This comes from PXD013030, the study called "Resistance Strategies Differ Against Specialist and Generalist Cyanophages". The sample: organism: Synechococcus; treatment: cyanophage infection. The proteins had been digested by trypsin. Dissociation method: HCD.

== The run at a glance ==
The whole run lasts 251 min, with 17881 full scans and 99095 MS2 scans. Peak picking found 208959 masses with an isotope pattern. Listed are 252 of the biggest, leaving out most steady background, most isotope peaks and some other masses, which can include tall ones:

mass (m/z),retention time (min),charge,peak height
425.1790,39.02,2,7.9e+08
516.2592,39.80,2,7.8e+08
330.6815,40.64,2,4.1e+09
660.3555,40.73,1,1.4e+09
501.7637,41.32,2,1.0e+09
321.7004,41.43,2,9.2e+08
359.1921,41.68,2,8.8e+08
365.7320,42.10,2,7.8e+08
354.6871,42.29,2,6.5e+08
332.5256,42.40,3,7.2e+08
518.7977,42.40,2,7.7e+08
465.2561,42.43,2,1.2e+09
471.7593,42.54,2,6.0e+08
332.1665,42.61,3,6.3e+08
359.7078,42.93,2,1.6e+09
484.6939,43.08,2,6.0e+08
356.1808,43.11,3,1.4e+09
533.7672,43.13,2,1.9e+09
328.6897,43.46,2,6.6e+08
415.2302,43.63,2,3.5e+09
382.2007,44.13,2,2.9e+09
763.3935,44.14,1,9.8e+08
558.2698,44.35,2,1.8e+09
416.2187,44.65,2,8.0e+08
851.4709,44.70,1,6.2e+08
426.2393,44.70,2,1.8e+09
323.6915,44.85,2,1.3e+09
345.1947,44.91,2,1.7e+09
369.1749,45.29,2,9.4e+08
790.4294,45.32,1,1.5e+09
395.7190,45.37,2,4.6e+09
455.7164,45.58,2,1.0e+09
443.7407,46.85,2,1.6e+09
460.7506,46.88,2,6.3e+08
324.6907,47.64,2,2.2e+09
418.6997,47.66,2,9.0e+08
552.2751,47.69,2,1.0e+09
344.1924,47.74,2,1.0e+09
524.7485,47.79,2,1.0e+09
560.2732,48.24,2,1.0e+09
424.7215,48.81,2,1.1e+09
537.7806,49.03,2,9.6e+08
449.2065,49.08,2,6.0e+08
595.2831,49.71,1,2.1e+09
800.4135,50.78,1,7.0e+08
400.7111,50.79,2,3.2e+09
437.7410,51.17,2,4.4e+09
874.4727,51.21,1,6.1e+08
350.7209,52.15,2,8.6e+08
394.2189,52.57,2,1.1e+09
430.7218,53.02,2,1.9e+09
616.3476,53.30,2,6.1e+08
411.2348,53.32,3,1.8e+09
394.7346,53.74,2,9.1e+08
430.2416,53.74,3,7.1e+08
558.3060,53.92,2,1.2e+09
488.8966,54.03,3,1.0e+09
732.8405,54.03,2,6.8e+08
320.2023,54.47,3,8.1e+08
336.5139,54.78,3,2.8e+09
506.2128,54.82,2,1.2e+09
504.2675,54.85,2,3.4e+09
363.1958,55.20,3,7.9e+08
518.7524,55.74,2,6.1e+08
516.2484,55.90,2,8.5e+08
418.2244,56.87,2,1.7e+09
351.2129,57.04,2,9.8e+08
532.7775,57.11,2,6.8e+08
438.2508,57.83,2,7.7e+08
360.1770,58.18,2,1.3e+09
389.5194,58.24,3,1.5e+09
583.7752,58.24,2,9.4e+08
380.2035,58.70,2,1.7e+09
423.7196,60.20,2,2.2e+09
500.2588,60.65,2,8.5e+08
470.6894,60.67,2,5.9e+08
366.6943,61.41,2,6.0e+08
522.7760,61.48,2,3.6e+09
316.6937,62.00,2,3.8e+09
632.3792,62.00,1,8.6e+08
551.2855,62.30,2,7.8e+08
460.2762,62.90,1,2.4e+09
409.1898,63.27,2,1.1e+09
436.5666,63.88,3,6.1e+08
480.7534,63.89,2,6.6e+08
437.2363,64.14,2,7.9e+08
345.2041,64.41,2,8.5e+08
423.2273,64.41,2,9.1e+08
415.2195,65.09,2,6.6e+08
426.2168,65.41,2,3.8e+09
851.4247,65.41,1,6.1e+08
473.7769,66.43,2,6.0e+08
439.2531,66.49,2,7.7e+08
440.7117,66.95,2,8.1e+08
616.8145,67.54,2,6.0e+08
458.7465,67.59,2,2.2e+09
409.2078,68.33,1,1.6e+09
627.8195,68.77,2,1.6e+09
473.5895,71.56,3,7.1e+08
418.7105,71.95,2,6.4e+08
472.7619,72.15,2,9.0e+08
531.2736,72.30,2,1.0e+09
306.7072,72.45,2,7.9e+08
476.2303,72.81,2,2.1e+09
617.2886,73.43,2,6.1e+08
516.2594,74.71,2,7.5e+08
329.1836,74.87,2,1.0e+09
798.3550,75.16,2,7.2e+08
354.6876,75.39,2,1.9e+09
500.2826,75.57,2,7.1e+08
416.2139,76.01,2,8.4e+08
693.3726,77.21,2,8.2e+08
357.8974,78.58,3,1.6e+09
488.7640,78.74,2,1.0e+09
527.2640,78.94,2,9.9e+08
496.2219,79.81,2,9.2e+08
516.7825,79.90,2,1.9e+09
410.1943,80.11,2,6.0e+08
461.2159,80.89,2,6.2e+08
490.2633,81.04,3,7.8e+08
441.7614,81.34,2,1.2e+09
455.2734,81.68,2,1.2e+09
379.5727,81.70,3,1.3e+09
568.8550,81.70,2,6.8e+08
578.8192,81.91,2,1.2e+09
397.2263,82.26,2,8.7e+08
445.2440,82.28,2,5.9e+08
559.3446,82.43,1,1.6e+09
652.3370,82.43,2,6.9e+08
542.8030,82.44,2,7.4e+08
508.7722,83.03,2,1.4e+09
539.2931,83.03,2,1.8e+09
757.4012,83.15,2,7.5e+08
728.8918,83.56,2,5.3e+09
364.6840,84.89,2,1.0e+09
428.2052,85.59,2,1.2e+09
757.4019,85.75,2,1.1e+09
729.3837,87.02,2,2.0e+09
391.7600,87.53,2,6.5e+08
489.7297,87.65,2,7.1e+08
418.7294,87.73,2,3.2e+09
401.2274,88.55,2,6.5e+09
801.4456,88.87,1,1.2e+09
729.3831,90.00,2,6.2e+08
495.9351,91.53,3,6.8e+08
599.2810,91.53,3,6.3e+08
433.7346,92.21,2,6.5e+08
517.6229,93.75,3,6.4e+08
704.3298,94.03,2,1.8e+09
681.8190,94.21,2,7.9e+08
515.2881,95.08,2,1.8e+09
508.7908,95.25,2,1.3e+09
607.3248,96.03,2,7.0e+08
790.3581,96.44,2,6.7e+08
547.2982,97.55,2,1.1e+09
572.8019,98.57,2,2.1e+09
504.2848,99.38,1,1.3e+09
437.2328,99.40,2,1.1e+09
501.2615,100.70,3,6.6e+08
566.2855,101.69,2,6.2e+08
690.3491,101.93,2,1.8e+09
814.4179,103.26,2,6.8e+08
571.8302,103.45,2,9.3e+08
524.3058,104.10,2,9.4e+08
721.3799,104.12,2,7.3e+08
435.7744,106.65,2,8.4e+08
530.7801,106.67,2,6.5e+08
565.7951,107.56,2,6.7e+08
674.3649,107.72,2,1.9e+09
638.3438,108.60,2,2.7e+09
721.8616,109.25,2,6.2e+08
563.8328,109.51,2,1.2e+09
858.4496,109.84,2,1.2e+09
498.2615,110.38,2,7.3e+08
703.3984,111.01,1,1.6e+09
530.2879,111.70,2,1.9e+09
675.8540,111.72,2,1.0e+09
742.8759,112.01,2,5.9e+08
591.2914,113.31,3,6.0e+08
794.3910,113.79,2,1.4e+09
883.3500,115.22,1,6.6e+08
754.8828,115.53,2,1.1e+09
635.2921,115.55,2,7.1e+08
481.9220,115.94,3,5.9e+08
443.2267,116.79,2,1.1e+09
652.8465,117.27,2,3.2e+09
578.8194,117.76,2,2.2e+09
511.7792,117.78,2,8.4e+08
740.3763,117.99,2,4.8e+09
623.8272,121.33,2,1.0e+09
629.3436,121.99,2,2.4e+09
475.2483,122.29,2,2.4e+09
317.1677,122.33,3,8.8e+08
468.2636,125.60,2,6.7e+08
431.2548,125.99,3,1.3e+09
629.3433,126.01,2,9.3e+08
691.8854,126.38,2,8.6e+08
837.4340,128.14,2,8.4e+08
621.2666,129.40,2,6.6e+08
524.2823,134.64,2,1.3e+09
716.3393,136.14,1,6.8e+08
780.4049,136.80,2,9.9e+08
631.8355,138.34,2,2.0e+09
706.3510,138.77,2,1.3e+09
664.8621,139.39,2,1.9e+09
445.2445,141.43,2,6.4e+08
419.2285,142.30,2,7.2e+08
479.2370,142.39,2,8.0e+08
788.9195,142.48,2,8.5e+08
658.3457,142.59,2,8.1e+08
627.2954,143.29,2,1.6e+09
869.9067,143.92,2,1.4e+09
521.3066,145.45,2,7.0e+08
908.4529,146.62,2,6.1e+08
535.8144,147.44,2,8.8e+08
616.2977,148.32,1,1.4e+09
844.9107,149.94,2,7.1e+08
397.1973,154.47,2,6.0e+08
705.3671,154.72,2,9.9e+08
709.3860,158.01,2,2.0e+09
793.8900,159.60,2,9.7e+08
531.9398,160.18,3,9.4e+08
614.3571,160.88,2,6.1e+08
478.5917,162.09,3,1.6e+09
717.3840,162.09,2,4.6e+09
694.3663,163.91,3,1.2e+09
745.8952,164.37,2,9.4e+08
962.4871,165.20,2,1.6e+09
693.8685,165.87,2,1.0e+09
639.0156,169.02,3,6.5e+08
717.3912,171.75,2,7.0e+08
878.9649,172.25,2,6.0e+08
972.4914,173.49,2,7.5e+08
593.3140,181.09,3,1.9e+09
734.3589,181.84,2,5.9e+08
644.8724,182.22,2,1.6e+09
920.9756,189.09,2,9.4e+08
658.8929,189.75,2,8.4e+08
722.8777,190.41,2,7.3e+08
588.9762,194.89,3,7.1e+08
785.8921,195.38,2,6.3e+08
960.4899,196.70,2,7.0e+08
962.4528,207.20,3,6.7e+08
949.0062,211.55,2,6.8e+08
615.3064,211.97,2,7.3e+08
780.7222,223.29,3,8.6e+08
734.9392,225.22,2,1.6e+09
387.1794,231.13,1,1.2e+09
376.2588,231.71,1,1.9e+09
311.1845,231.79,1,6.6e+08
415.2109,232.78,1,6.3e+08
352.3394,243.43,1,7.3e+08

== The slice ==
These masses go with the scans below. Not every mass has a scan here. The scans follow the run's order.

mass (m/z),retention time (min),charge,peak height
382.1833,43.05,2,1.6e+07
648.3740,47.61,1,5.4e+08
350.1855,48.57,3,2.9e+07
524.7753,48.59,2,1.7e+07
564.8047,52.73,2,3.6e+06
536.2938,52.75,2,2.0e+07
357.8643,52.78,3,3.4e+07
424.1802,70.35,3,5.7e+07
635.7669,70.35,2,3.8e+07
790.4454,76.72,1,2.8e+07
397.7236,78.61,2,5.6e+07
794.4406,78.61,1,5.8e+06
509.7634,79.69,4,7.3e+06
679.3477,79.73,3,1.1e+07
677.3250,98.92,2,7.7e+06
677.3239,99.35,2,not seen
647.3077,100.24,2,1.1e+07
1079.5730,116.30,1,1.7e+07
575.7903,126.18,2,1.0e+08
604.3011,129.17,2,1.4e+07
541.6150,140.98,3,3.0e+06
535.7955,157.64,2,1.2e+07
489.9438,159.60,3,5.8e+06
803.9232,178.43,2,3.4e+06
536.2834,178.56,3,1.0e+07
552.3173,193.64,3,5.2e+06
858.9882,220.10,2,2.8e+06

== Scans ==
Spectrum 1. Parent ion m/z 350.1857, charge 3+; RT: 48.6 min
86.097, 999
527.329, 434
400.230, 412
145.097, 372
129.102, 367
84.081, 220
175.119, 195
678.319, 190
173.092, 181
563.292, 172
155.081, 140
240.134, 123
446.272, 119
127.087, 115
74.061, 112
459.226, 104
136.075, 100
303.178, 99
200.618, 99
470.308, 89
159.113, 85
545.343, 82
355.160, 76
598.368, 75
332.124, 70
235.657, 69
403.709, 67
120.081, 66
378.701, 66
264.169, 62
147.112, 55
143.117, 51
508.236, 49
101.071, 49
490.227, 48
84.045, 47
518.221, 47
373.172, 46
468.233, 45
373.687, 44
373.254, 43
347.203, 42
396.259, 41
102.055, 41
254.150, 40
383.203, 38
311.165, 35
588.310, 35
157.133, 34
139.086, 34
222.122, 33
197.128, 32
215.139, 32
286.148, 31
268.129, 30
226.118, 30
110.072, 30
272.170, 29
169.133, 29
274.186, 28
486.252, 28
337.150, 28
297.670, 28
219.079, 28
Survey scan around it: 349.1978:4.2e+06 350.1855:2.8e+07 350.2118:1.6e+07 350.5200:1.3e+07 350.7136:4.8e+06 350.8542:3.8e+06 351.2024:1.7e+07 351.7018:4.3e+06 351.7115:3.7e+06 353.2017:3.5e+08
Matches:
1. IEKDYPQR 0.99
Assignments:
* 86.097 = L/I immonium
* 400.230 = y3
* 84.081 = K-NH3 immonium
* 175.119 = y1
* 678.319 = y5
* 563.292 = y4
* 459.226 = y7-H2O++
* 136.075 = Y immonium
* 303.178 = y2
* 200.618 = y3++
* 355.160 = internal EKD-H2O
* 403.709 = y6++
* 101.071 = Q immonium
* 84.045 = E-H2O immonium
* 373.172 = internal EKD
* 468.233 = y7++
* 373.687 = b6++
* 102.055 = E immonium
* 383.203 = y3-NH3
* 215.139 = a2
* 286.148 = y2-NH3
* 486.252 = b4

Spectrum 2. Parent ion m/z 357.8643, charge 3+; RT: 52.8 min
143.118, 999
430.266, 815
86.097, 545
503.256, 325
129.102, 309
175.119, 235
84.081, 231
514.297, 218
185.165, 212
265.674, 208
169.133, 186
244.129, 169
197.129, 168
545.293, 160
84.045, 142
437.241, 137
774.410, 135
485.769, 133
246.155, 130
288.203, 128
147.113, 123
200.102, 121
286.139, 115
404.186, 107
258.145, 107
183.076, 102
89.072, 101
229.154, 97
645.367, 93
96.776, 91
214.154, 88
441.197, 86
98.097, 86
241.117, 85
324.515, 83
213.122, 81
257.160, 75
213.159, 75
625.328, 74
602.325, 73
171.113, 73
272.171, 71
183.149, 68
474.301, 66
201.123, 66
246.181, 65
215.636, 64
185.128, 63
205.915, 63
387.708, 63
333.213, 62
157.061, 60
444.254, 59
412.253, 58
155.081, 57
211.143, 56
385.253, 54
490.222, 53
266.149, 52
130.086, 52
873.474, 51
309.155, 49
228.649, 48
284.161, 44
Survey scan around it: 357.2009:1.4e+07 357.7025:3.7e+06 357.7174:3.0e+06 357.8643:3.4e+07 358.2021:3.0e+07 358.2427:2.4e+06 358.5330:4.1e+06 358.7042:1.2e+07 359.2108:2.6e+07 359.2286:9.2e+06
Matches:
1. TPVEDNKLR 0.99
Assignments:
* 86.097 = L/I immonium
* 175.119 = y1
* 84.081 = K-NH3 immonium
* 265.674 = y4++
* 84.045 = E-H2O immonium
* 437.241 = y7++
* 774.410 = y6
* 485.769 = y8++
* 288.203 = y2
* 645.367 = y5
* 441.197 = internal PVED
* 257.160 = y4-NH3++
* 171.113 = a2
* 387.708 = y6++
* 873.474 = y7

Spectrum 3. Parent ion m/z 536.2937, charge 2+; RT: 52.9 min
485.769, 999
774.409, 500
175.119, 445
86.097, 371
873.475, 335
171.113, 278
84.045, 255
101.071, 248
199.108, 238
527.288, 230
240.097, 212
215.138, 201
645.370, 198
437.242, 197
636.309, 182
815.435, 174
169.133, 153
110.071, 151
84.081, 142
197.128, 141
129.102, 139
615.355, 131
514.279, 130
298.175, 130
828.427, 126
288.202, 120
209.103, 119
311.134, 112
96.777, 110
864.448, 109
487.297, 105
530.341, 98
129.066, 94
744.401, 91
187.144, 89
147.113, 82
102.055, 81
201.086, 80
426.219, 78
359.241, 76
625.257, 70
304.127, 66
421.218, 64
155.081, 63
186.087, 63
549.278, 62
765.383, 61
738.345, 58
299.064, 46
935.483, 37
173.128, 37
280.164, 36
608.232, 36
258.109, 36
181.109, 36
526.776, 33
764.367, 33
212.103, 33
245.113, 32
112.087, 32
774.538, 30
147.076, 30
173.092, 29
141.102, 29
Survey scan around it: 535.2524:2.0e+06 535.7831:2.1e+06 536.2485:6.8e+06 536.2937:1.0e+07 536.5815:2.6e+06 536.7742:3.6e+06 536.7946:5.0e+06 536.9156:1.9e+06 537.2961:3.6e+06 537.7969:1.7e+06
Same neutral mass as scan 2, at another charge and at about the same time. Recurring here: scan 2's y1, y2, y5, y6, y7, y7++ and y8++.
Matches:
1. TPVEDNKLR 0.99
Assignments:
* 485.769 = y8++
* 774.409 = y6
* 175.119 = y1
* 86.097 = L/I immonium
* 873.475 = y7
* 171.113 = a2
* 84.045 = E-H2O immonium
* 199.108 = b2
* 527.288 = p-H2O++
* 645.370 = y5
* 437.242 = y7++
* 169.133 = internal PV-CO
* 84.081 = K-NH3 immonium
* 197.128 = internal PV
* 298.175 = b3
* 288.202 = y2
* 530.341 = y4
* 102.055 = E immonium
* 280.164 = b3-H2O
* 112.087 = R-NH3 immonium

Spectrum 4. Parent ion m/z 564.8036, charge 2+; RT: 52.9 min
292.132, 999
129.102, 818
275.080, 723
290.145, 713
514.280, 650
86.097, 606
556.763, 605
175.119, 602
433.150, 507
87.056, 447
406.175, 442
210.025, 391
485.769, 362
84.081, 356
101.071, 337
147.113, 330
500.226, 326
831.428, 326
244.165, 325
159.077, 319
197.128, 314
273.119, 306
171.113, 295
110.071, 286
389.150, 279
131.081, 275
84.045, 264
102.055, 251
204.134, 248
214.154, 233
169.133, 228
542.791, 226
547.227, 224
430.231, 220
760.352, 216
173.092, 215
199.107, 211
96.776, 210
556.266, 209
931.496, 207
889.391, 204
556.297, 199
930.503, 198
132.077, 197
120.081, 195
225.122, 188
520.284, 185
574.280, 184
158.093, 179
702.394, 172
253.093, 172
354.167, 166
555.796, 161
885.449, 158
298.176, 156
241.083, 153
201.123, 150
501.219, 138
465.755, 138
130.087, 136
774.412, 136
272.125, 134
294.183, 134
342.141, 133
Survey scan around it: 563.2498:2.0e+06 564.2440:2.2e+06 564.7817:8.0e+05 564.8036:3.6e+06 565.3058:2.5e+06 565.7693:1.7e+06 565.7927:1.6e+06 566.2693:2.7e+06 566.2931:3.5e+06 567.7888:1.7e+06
Against scan 3, this peptide measures about 57.02 Da heavier. The peaks in common include that scan's b2, b3 and y1. Shifted by that mass, divided by the ion's charge: that scan's y5 to 702.394, y6 to 831.428, y7 to 930.503, y7++ to 465.755, y8++ to 514.280.
Matches:
1. TPVEDNK[+57.0215]LR 0.60
2. TPVED[+57.0215]NKLR 0.10
3. none of these 0.30
These differ only in where the modification sits.
Assignments (top candidate):
* 514.280 = y8++
* 86.097 = L/I immonium
* 175.119 = y1
* 87.056 = N immonium
* 831.428 = y6
* 171.113 = a2
* 84.045 = E-H2O immonium
* 102.055 = E immonium
* 199.107 = b2
* 556.297 = p-NH3++
* 930.503 = y7
* 158.093 = y1-NH3
* 702.394 = y5
* 555.796 = p-H2O++
* 298.176 = b3
* 465.755 = y7++
* 294.183 = y4++

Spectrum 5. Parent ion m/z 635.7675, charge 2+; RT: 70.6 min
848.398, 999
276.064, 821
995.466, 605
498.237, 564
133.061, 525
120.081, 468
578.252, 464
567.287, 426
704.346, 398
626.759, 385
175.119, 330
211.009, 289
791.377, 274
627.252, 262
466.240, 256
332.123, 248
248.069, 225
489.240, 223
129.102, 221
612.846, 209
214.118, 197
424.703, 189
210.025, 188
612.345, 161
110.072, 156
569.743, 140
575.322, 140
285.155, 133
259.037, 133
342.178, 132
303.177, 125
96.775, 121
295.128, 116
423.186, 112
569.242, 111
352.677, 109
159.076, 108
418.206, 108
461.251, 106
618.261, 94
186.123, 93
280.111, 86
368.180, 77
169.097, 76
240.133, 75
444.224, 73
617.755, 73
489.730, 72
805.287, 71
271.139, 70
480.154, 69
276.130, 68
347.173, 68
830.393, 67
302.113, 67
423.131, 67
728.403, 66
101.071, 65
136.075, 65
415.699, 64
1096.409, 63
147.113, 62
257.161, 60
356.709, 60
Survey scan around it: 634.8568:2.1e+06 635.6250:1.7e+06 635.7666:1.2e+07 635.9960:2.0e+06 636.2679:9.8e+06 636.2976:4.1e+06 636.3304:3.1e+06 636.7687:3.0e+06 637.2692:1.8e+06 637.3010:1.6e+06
Matches:
1. DC[+57.0215]FGSHTYQR 0.99
Assignments:
* 848.398 = y7
* 276.064 = b2
* 995.466 = y8
* 498.237 = y8++
* 120.081 = F immonium
* 578.252 = y9++
* 567.287 = y4
* 704.346 = y5
* 626.759 = p-H2O++
* 175.119 = y1
* 791.377 = y6
* 627.252 = p-NH3++
* 466.240 = y3
* 248.069 = a2
* 424.703 = y7++
* 110.072 = H immonium
* 569.743 = y9-NH3++
* 303.177 = y2
* 569.242 = y9-H2O++
* 352.677 = y5++
* 805.287 = b7
* 480.154 = b4
* 830.393 = y7-H2O
* 423.131 = b3
* 101.071 = Q immonium
* 136.075 = Y immonium
* 415.699 = y7-H2O++
* 1096.409 = b9

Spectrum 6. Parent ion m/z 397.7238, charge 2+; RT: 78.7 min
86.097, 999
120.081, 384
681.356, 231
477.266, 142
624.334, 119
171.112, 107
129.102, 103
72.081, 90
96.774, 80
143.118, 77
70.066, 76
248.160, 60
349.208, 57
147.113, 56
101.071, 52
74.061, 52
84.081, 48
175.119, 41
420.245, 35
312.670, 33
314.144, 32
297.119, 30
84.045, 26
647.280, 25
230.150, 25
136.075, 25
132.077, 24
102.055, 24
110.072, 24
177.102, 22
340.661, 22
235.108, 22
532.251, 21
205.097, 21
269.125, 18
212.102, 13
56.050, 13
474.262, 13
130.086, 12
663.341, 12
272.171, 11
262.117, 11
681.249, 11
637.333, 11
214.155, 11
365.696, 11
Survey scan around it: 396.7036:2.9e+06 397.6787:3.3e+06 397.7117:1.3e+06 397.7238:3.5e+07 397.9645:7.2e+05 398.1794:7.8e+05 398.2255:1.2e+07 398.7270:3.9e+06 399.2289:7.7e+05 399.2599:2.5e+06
Matches:
1. LGFGATTK 0.99
Assignments:
* 86.097 = L/I immonium
* 120.081 = F immonium
* 681.356 = y7
* 477.266 = y5
* 624.334 = y6
* 171.112 = b2
* 129.102 = y1-H2O
* 143.118 = a2
* 248.160 = y2
* 349.208 = y3
* 147.113 = y1
* 74.061 = T immonium
* 84.081 = K-NH3 immonium
* 420.245 = y4
* 312.670 = y6++
* 230.150 = y2-H2O
* 177.102 = internal GF-CO
* 205.097 = internal GF
* 130.086 = y1-NH3
* 663.341 = y7-H2O
* 262.117 = internal GFG

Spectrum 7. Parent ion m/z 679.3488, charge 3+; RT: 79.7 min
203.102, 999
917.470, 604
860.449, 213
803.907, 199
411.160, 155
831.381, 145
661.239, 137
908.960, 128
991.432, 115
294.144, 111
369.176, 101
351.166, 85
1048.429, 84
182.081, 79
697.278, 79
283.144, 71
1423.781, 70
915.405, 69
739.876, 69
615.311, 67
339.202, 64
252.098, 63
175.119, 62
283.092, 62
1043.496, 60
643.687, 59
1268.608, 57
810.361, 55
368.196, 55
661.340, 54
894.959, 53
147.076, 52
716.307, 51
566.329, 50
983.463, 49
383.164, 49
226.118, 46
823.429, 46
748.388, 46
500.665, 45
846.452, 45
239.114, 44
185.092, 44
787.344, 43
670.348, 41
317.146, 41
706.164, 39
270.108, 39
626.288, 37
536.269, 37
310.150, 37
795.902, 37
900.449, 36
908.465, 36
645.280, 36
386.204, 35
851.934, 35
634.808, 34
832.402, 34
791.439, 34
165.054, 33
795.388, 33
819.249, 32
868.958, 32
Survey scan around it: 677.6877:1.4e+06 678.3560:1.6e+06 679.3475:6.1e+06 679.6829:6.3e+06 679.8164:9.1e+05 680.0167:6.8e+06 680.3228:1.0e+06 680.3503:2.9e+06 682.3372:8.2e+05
Matches:
1. GSEHPHAAQKPQPLQLNPS 0.99
Assignments:
* 203.102 = y2
* 917.470 = b17++
* 860.449 = b16++
* 803.907 = b15++
* 411.160 = b4
* 908.960 = b17-NH3++
* 915.405 = b9
* 739.876 = b14++
* 339.202 = internal QPL
* 1043.496 = b10
* 1268.608 = b12
* 716.307 = b7
* 566.329 = internal PLQLN
* 383.164 = a4
* 226.118 = internal PQ
* 185.092 = y2-H2O
* 787.344 = b8
* 317.146 = y3
* 908.465 = b17-H2O++
* 851.934 = b16-NH3++
* 634.808 = b12++
* 795.388 = b15-NH3++

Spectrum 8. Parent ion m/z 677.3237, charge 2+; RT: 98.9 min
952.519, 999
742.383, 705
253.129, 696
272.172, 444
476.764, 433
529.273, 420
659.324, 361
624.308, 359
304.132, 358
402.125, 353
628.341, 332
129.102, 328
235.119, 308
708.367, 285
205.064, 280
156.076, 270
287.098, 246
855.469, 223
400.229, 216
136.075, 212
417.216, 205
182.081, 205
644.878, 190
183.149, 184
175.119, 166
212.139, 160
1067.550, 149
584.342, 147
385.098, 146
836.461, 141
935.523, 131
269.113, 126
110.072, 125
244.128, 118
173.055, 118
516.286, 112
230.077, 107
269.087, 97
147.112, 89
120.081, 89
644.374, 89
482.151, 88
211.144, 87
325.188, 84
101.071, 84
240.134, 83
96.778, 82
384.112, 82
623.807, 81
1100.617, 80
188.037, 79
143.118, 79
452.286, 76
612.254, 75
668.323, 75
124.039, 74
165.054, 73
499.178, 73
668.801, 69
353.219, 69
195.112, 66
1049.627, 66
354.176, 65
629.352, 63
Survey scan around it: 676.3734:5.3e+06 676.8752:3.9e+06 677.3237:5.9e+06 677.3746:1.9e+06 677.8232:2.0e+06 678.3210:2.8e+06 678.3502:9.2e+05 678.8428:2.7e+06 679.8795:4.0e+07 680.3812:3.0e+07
Matches:
1. DGNDPINVEQPR 0.99
Assignments:
* 952.519 = y8
* 742.383 = y6
* 272.172 = y2
* 476.764 = y8++
* 529.273 = y4
* 402.125 = b4
* 628.341 = y5
* 287.098 = b3
* 855.469 = y7
* 400.229 = y3
* 183.149 = internal PI-CO
* 175.119 = y1
* 1067.550 = y9
* 385.098 = b4-NH3
* 173.055 = b2
* 230.077 = internal ND
* 269.087 = b3-H2O
* 482.151 = b5-NH3
* 211.144 = internal PI
* 325.188 = internal PIN
* 101.071 = Q immonium
* 384.112 = b4-H2O
* 668.323 = p-H2O++
* 499.178 = b5

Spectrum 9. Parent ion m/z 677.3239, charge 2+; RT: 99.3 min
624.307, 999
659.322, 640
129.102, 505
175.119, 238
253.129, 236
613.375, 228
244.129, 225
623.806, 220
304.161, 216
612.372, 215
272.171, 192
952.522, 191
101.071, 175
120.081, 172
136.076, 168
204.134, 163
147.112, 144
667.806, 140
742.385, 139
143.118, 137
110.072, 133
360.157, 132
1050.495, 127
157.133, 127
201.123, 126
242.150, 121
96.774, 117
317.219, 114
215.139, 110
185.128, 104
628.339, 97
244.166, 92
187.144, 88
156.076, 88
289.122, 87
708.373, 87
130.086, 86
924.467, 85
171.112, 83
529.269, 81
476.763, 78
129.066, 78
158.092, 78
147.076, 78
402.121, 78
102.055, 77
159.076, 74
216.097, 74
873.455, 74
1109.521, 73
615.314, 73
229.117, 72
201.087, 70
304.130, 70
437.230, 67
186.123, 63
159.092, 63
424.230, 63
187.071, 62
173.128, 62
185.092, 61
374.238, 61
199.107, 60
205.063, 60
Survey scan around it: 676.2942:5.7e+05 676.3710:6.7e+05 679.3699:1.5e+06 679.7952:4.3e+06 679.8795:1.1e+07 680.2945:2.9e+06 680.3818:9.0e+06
The same precursor as scan 8 and at about the same time. Recurring here: scan 8's b4, y1, y2, y4, y5, y6, y8 and y8++.
Matches:
1. DGNDPINVEQPR 0.90
Assignments:
* 175.119 = y1
* 272.171 = y2
* 952.522 = y8
* 101.071 = Q immonium
* 742.385 = y6
* 628.339 = y5
* 529.269 = y4
* 476.763 = y8++
* 158.092 = y1-NH3
* 402.121 = b4
* 102.055 = E immonium

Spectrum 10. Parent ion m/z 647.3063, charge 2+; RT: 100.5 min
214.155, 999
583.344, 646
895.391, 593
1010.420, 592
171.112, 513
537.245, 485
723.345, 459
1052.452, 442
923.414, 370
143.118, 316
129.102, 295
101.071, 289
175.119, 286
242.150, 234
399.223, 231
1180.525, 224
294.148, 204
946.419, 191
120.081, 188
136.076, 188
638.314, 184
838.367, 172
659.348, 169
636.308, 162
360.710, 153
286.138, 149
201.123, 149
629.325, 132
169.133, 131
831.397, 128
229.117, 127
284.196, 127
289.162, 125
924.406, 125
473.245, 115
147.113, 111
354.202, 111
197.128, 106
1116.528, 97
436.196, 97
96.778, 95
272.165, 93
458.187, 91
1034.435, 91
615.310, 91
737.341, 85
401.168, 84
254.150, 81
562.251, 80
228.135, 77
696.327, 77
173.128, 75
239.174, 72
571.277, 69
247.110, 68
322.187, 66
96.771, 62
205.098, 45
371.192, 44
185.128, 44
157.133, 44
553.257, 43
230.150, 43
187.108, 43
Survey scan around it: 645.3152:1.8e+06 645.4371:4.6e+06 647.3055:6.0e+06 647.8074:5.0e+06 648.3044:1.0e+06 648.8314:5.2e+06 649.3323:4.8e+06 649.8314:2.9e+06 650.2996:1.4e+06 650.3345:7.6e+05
Matches:
1. IGLDGDSVTM[+15.9949]NR 0.99
Assignments:
* 895.391 = y8
* 1010.420 = y9
* 171.112 = b2
* 537.245 = y4
* 723.345 = y6
* 143.118 = a2
* 175.119 = y1
* 399.223 = b4
* 1180.525 = y11
* 946.419 = y9-CH4SO
* 838.367 = y7
* 659.348 = y6-CH4SO
* 636.308 = y5
* 286.138 = internal GLD
* 831.397 = y8-CH4SO
* 284.196 = b3
* 289.162 = y2
* 473.245 = y4-CH4SO
* 1116.528 = y11-CH4SO
* 436.196 = y3
* 615.310 = p-CH4SO++
* 401.168 = internal LDGD
* 562.251 = y10++
* 571.277 = b6
* 553.257 = b6-H2O

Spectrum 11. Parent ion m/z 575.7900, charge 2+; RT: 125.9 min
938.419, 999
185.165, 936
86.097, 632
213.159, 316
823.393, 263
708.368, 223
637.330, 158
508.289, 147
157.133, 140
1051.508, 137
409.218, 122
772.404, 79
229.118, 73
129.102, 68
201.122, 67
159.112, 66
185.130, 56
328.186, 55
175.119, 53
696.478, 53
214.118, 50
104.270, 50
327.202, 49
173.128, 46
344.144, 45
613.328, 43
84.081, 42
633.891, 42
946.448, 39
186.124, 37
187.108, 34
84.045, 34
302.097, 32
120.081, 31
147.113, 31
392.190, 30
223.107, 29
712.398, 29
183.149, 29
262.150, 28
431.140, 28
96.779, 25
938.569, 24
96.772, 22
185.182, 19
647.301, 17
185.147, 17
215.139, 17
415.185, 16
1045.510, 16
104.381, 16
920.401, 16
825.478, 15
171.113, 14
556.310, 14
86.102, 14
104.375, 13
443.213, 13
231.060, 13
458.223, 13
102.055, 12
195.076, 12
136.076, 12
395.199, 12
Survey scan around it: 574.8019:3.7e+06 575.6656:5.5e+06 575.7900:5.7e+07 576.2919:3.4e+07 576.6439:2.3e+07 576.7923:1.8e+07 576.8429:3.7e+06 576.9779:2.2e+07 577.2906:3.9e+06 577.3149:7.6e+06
Matches:
1. VLDDAEVFSR 0.99
Assignments:
* 938.419 = y8
* 185.165 = a2
* 86.097 = L/I immonium
* 213.159 = b2
* 823.393 = y7
* 708.368 = y6
* 637.330 = y5
* 508.289 = y4
* 1051.508 = y9
* 409.218 = y3
* 229.118 = internal LD
* 201.122 = internal LD-CO
* 328.186 = b3
* 175.119 = y1
* 344.144 = internal LDD
* 84.045 = E-H2O immonium
* 302.097 = internal DDA
* 120.081 = F immonium
* 392.190 = y3-NH3
* 262.150 = y2
* 431.140 = internal DDAE
* 415.185 = internal LDDA
* 920.401 = y8-H2O
* 443.213 = b4
* 231.060 = internal DD
* 102.055 = E immonium

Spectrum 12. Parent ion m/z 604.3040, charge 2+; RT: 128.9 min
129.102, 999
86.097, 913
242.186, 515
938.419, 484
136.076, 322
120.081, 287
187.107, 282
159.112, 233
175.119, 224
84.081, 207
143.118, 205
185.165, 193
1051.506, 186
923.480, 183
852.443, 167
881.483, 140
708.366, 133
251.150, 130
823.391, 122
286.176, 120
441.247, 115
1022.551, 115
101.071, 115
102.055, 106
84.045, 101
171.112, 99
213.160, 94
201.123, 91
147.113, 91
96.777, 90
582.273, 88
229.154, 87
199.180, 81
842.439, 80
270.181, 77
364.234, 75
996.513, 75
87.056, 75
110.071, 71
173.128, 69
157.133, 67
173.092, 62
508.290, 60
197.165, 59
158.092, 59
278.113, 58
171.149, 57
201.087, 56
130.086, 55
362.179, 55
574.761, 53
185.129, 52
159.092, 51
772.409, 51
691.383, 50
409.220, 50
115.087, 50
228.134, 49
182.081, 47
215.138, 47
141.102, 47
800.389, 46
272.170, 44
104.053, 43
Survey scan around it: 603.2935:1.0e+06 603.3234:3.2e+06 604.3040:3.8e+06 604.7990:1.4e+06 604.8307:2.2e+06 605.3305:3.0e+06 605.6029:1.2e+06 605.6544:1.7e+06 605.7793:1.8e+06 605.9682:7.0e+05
Relative to scan 11, this peptide measures about 57.03 Da heavier. Shared peaks include scan 11's y1, y3, y4, y6, y7, y8 and y9. Moved by the same mass: that scan's b2 to 270.181.
Matches:
1. [+57.0215]-VLDDAEVFSR 0.80
2. none of these 0.20
Assignments:
* 129.102 = a1
* 86.097 = L/I immonium
* 242.186 = a2
* 938.419 = y8
* 120.081 = F immonium
* 175.119 = y1
* 1051.506 = y9
* 708.366 = y6
* 823.391 = y7
* 102.055 = E immonium
* 84.045 = E-H2O immonium
* 270.181 = b2
* 173.092 = internal AE-CO
* 508.290 = y4
* 158.092 = y1-NH3
* 201.087 = internal AE
* 409.220 = y3

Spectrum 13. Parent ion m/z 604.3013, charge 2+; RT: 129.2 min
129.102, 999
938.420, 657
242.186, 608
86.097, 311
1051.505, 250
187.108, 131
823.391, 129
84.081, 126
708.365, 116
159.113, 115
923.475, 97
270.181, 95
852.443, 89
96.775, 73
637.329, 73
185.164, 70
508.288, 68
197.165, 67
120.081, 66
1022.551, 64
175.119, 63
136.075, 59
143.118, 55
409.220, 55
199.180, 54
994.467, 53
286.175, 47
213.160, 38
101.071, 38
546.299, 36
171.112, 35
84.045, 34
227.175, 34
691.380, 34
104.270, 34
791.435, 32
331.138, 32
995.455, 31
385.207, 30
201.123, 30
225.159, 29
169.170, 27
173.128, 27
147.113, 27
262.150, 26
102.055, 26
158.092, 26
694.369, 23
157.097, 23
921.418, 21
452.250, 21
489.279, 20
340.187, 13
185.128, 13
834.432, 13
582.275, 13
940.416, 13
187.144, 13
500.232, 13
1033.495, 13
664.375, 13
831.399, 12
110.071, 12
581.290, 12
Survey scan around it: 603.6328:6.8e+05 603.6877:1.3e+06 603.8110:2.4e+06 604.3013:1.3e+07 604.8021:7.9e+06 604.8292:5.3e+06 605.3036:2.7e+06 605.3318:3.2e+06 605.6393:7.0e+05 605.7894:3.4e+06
Relative to scan 11, the neutral mass is about 57.02 Da heavier. Shared peaks include that scan's y2, y3, y4, y5, y6, y7, y8 and y9. Moved by the same mass: scan 11's b2 to 270.181, b3 to 385.207, b4 to 500.232.
Matches:
1. [+57.0215]-VLDDAEVFSR 0.85
2. none of these 0.15
Assignments:
* 129.102 = a1
* 938.420 = y8
* 242.186 = a2
* 86.097 = L/I immonium
* 1051.505 = y9
* 823.391 = y7
* 708.365 = y6
* 270.181 = b2
* 637.329 = y5
* 508.288 = y4
* 120.081 = F immonium
* 175.119 = y1
* 409.220 = y3
* 84.045 = E-H2O immonium
* 385.207 = b3
* 262.150 = y2
* 102.055 = E immonium
* 158.092 = y1-NH3
* 157.097 = b1
* 500.232 = b4

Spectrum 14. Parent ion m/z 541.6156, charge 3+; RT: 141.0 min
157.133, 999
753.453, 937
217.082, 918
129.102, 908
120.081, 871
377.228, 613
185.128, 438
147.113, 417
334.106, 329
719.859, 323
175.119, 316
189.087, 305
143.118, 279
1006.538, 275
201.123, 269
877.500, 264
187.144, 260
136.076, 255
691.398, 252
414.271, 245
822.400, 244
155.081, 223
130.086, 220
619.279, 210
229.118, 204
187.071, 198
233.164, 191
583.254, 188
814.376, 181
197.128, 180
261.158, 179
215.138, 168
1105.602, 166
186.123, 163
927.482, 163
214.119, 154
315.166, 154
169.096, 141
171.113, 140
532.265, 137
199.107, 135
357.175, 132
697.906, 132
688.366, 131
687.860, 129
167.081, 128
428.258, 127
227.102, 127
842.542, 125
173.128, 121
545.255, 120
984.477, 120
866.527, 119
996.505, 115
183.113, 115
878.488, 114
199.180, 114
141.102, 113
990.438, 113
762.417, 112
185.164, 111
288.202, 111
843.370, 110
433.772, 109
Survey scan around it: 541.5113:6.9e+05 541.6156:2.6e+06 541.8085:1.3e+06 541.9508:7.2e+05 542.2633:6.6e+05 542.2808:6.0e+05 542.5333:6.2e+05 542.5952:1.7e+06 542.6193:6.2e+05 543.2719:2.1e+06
Matches:
1. ALDAM[+15.9949]VDTVTDSLKK 0.90
Assignments:
* 157.133 = a2
* 129.102 = y1-H2O
* 185.128 = b2
* 147.113 = y1
* 719.859 = y13++
* 1006.538 = y9
* 691.398 = y6
* 130.086 = y1-NH3
* 1105.602 = y10
* 688.366 = y13-CH4SO++ isotope
* 687.860 = y13-CH4SO++

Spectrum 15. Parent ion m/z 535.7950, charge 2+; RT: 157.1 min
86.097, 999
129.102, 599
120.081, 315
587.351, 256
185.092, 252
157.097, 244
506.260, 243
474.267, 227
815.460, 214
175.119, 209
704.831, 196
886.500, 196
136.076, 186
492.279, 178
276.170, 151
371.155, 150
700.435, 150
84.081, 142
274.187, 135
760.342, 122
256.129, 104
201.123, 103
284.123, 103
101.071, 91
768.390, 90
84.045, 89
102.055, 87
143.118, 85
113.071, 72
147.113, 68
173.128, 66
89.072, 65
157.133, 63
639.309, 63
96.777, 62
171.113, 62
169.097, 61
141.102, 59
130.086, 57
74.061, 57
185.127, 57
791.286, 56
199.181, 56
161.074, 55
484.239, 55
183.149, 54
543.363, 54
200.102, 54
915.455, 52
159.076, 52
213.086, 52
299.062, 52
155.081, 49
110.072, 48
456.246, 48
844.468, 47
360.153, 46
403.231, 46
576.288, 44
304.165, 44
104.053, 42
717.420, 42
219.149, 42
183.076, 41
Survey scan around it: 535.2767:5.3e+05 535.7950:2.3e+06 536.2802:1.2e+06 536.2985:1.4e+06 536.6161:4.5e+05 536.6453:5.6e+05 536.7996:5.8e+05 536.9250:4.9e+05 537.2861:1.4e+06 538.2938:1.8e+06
Matches:
1. SPADLLAEVR 0.99
Assignments:
* 86.097 = L/I immonium
* 587.351 = y5
* 185.092 = b2
* 157.097 = a2
* 474.267 = y4
* 815.460 = y7
* 175.119 = y1
* 886.500 = y8
* 492.279 = y9++
* 371.155 = b4
* 700.435 = y6
* 274.187 = y2
* 256.129 = b3
* 284.123 = internal PAD
* 84.045 = E-H2O immonium
* 102.055 = E immonium
* 157.133 = internal LA-CO
* 169.097 = internal PA
* 141.102 = internal PA-CO
* 185.127 = internal LA
* 484.239 = b5
* 456.246 = a5
* 403.231 = y3

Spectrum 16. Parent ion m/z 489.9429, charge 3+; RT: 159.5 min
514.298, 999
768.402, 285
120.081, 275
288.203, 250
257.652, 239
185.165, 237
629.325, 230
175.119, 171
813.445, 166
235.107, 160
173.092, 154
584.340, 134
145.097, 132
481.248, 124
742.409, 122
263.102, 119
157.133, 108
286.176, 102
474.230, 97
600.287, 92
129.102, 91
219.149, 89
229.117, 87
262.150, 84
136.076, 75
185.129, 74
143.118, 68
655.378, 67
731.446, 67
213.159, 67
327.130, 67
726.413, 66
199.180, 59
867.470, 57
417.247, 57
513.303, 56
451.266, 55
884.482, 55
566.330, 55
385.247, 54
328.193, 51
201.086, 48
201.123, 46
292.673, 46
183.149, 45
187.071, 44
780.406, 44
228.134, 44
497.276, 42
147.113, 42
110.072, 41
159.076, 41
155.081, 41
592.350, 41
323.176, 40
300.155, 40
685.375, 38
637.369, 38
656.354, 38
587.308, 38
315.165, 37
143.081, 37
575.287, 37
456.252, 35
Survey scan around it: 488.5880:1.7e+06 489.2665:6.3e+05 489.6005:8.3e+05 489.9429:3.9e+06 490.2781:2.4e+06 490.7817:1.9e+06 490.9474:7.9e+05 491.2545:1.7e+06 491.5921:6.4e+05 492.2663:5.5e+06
Matches:
1. TALVQAAALDPELR 0.99
Assignments:
* 514.298 = y4
* 288.203 = y2
* 257.652 = y4++
* 185.165 = internal LV-CO
* 629.325 = y5
* 175.119 = y1
* 813.445 = y7
* 173.092 = b2
* 584.340 = b6
* 145.097 = a2
* 742.409 = y6
* 157.133 = internal AL-CO
* 286.176 = b3
* 229.117 = internal LD
* 185.129 = internal AL
* 655.378 = b7
* 213.159 = internal LV
* 726.413 = b8
* 417.247 = y3
* 513.303 = b5
* 884.482 = y8
* 566.330 = b6-H2O
* 385.247 = b4
* 201.123 = internal LD-CO
* 228.134 = internal VQ
* 497.276 = y4-NH3
* 155.081 = b2-H2O
* 300.155 = internal ALD
* 637.369 = b7-H2O
* 315.165 = y5++
* 143.081 = internal AA

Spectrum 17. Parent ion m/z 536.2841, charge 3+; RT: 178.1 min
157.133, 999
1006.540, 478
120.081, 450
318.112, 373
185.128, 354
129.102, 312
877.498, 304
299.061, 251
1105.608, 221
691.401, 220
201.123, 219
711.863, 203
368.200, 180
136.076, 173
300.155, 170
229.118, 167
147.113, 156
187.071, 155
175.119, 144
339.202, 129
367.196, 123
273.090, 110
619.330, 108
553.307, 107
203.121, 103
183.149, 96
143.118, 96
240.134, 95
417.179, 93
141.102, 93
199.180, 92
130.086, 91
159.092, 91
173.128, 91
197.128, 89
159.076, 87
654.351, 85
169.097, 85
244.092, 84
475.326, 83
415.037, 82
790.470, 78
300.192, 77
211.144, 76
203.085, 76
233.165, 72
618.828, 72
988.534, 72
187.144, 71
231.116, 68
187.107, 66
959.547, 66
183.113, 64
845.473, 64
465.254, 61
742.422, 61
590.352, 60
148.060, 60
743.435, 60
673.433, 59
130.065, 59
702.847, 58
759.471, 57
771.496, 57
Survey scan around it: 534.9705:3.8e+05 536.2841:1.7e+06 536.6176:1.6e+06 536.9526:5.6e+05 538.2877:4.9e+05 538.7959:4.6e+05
Against scan 14, this peptide measures about 15.99 Da lighter. The peaks in common include that scan's b2, y1, y6, y9 and y10. Shifted by that mass, divided by the ion's charge: scan 14's y13++ to 711.863.
Matches:
1. ALDAMVDTVTDSLKK 0.99
Assignments:
* 157.133 = a2
* 1006.540 = y9
* 318.112 = internal DAM
* 185.128 = b2
* 129.102 = y1-H2O
* 1105.608 = y10
* 691.401 = y6
* 711.863 = y13++
* 300.155 = b3
* 147.113 = y1
* 619.330 = y11++ isotope
* 553.307 = y10++
* 417.179 = internal DAMV
* 130.086 = y1-NH3
* 654.351 = y12++
* 475.326 = y4
* 790.470 = y7
* 618.828 = y11++
* 988.534 = y9-H2O
* 590.352 = y5
* 702.847 = y13-H2O++

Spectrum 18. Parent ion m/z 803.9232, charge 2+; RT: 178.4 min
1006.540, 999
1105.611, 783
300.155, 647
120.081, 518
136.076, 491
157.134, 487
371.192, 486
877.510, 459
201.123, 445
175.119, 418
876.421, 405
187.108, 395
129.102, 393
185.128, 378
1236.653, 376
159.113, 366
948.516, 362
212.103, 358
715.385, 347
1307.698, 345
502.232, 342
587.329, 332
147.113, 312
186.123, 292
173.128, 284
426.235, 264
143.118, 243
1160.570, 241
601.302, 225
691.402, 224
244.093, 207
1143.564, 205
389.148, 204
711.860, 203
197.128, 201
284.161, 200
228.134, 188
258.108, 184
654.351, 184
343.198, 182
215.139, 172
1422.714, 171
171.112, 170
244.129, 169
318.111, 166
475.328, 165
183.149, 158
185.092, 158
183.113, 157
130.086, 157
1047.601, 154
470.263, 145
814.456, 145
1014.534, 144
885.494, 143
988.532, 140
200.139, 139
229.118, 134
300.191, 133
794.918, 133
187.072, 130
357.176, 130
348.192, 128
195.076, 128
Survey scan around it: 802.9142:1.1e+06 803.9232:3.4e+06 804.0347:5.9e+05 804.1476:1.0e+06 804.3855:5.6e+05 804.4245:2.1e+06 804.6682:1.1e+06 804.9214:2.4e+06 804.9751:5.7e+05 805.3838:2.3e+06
Same neutral mass as scan 17, in a different charge state and at about the same time. Shared peaks include that scan's b3, y1, y4, y6, y9, y10, y12++ and y13++.
Matches:
1. ALDAMVDTVTDSLKK 0.99
Assignments:
* 1006.540 = y9
* 1105.611 = y10
* 300.155 = b3
* 157.134 = a2
* 371.192 = b4
* 129.102 = y1-H2O
* 185.128 = b2
* 1236.653 = y11
* 1307.698 = y12
* 502.232 = b5
* 147.113 = y1
* 601.302 = b6
* 691.402 = y6
* 711.860 = y13++
* 654.351 = y12++
* 343.198 = a4
* 1422.714 = y13
* 318.111 = internal DAM
* 475.328 = y4
* 130.086 = y1-NH3
* 988.532 = y9-H2O
* 794.918 = p-H2O++

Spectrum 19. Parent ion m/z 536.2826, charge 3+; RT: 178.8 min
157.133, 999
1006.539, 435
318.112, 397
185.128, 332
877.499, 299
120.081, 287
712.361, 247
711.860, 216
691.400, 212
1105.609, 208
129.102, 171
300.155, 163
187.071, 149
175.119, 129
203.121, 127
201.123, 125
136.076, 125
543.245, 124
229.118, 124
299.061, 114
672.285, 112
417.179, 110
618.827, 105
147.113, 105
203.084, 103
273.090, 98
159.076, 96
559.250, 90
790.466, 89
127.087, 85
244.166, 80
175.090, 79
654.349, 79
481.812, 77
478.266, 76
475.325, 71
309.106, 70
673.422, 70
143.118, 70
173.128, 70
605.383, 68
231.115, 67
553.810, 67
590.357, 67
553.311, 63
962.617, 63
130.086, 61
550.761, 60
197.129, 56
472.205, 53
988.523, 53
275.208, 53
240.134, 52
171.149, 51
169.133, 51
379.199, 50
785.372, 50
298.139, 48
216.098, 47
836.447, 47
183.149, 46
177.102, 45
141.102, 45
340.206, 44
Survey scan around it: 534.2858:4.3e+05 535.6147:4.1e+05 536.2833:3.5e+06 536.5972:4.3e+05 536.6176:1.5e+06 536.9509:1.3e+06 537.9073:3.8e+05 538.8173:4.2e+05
The same precursor as scan 17. Shared peaks include that scan's y6, y7, y9, y10, y10++, y11++, y12++ and y13++.
Matches:
1. ALDAMVDTVTDSLKK 0.99
Assignments:
* 157.133 = a2
* 1006.539 = y9
* 318.112 = internal DAM
* 185.128 = b2
* 712.361 = y13++ isotope
* 711.860 = y13++
* 691.400 = y6
* 1105.609 = y10
* 129.102 = y1-H2O
* 300.155 = b3
* 187.071 = internal DA
* 203.121 = internal MV-CO
* 201.123 = internal TV
* 229.118 = internal LD
* 417.179 = internal DAMV
* 618.827 = y11++
* 147.113 = y1
* 203.084 = internal AM
* 159.076 = internal DA-CO
* 790.466 = y7
* 175.090 = internal AM-CO
* 654.349 = y12++
* 475.325 = y4
* 173.128 = internal TV-CO
* 231.115 = internal MV
* 553.810 = y10++ isotope
* 590.357 = y5
* 553.311 = y10++
* 130.086 = y1-NH3
* 988.523 = y9-H2O
* 275.208 = y2

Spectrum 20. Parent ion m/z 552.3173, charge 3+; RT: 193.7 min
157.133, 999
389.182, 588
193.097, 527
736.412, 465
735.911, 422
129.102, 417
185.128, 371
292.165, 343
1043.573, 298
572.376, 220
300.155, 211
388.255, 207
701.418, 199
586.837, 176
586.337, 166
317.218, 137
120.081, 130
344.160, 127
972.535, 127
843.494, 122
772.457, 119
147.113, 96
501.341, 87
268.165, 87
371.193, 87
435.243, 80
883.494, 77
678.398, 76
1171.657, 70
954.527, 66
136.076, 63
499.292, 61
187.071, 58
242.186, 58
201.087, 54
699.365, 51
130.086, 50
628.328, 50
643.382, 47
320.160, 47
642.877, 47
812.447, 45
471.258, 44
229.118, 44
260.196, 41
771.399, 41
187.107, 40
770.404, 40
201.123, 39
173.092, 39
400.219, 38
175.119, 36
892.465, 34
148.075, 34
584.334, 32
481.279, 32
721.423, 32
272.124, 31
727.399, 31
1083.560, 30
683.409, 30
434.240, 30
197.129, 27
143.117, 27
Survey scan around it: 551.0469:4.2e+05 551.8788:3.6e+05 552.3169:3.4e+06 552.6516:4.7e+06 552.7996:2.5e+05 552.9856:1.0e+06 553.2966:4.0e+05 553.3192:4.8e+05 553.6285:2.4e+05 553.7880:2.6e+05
Matches:
1. ALDAIKAEAAEAIAGLK 0.99
Assignments:
* 157.133 = a2
* 736.412 = y15++ isotope
* 735.911 = y15++
* 129.102 = y1-H2O
* 185.128 = b2
* 1043.573 = y11
* 572.376 = y6
* 300.155 = b3
* 388.255 = y4
* 701.418 = y7
* 586.837 = y12++ isotope
* 586.337 = y12++
* 317.218 = y3
* 972.535 = y10
* 843.494 = y9
* 772.457 = y8
* 147.113 = y1
* 501.341 = y5
* 371.193 = b4
* 883.494 = b9
* 678.398 = y14++
* 1171.657 = y12
* 954.527 = b10
* 187.071 = internal DA
* 242.186 = y2-H2O
* 201.087 = internal AE
* 130.086 = y1-NH3
* 643.382 = y13++ isotope
* 642.877 = y13++
* 812.447 = b8
* 229.118 = internal LD
* 260.196 = y2
* 201.123 = internal LD-CO
* 173.092 = internal AE-CO
* 400.219 = internal KAEA
* 272.124 = internal AEA
* 727.399 = y15-NH3++
* 1083.560 = b11
* 683.409 = b7

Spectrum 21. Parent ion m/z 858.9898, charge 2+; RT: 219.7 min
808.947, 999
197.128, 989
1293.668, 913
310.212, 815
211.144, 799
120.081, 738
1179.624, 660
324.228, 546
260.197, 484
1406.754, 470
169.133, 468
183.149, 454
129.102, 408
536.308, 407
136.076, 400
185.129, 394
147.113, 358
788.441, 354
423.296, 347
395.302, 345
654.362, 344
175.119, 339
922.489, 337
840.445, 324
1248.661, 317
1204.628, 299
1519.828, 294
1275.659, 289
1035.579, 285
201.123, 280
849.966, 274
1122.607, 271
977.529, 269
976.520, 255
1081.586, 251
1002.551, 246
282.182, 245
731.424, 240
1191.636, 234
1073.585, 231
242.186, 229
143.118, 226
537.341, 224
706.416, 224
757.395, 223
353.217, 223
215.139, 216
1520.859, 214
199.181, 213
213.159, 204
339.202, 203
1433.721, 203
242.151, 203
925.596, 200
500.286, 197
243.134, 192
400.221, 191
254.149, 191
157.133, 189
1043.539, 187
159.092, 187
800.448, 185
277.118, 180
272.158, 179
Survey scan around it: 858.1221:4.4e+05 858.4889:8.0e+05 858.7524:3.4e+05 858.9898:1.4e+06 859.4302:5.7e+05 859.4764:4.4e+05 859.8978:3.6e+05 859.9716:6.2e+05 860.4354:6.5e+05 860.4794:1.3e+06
Matches:
1. VPLLNGSLTDAVFELK picked at isotope +1 0.90
Assignments:
* 808.947 = y15++
* 197.128 = b2
* 1293.668 = y12
* 310.212 = b3
* 211.144 = internal PL
* 120.081 = F immonium
* 1179.624 = y11
* 324.228 = internal PLL
* 260.197 = y2
* 1406.754 = y13
* 169.133 = a2
* 183.149 = internal PL-CO
* 129.102 = y1-H2O
* 536.308 = y4
* 147.113 = y1
* 423.296 = b4
* 395.302 = a4
* 922.489 = y8
* 1519.828 = y14
* 1275.659 = y12-H2O
* 1035.579 = y9
* 201.123 = internal SL
* 849.966 = p-NH3++
* 1122.607 = y10
* 1081.586 = b11
* 242.186 = y2-H2O
* 537.341 = b5
* 706.416 = y6
* 215.139 = internal LT
* 243.134 = internal EL
* 277.118 = internal FE

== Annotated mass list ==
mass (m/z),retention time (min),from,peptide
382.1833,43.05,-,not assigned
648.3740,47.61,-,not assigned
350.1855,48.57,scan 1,IEKDYPQR
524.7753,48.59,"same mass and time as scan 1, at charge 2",IEKDYPQR
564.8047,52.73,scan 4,TPVEDNK[+57.0215]LR (uncertain)
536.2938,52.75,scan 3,TPVEDNKLR
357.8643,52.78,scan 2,TPVEDNKLR
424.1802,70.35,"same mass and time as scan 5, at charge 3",DC[+57.0215]FGSHTYQR
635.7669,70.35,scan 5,DC[+57.0215]FGSHTYQR
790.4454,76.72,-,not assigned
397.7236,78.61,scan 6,LGFGATTK
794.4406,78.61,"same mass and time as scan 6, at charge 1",LGFGATTK
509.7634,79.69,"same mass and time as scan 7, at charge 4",GSEHPHAAQKPQPLQLNPS
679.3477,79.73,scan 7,GSEHPHAAQKPQPLQLNPS
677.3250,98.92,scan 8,DGNDPINVEQPR
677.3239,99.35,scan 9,DGNDPINVEQPR
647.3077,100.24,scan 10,IGLDGDSVTM[+15.9949]NR
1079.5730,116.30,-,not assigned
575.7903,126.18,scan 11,VLDDAEVFSR
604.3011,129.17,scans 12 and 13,[+57.0215]-VLDDAEVFSR
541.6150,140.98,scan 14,ALDAM[+15.9949]VDTVTDSLKK
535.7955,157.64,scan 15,SPADLLAEVR
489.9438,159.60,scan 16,TALVQAAALDPELR
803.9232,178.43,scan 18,ALDAMVDTVTDSLKK
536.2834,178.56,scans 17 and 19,ALDAMVDTVTDSLKK
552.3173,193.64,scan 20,ALDAIKAEAAEAIAGLK
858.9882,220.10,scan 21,VPLLNGSLTDAVFELK picked at isotope +1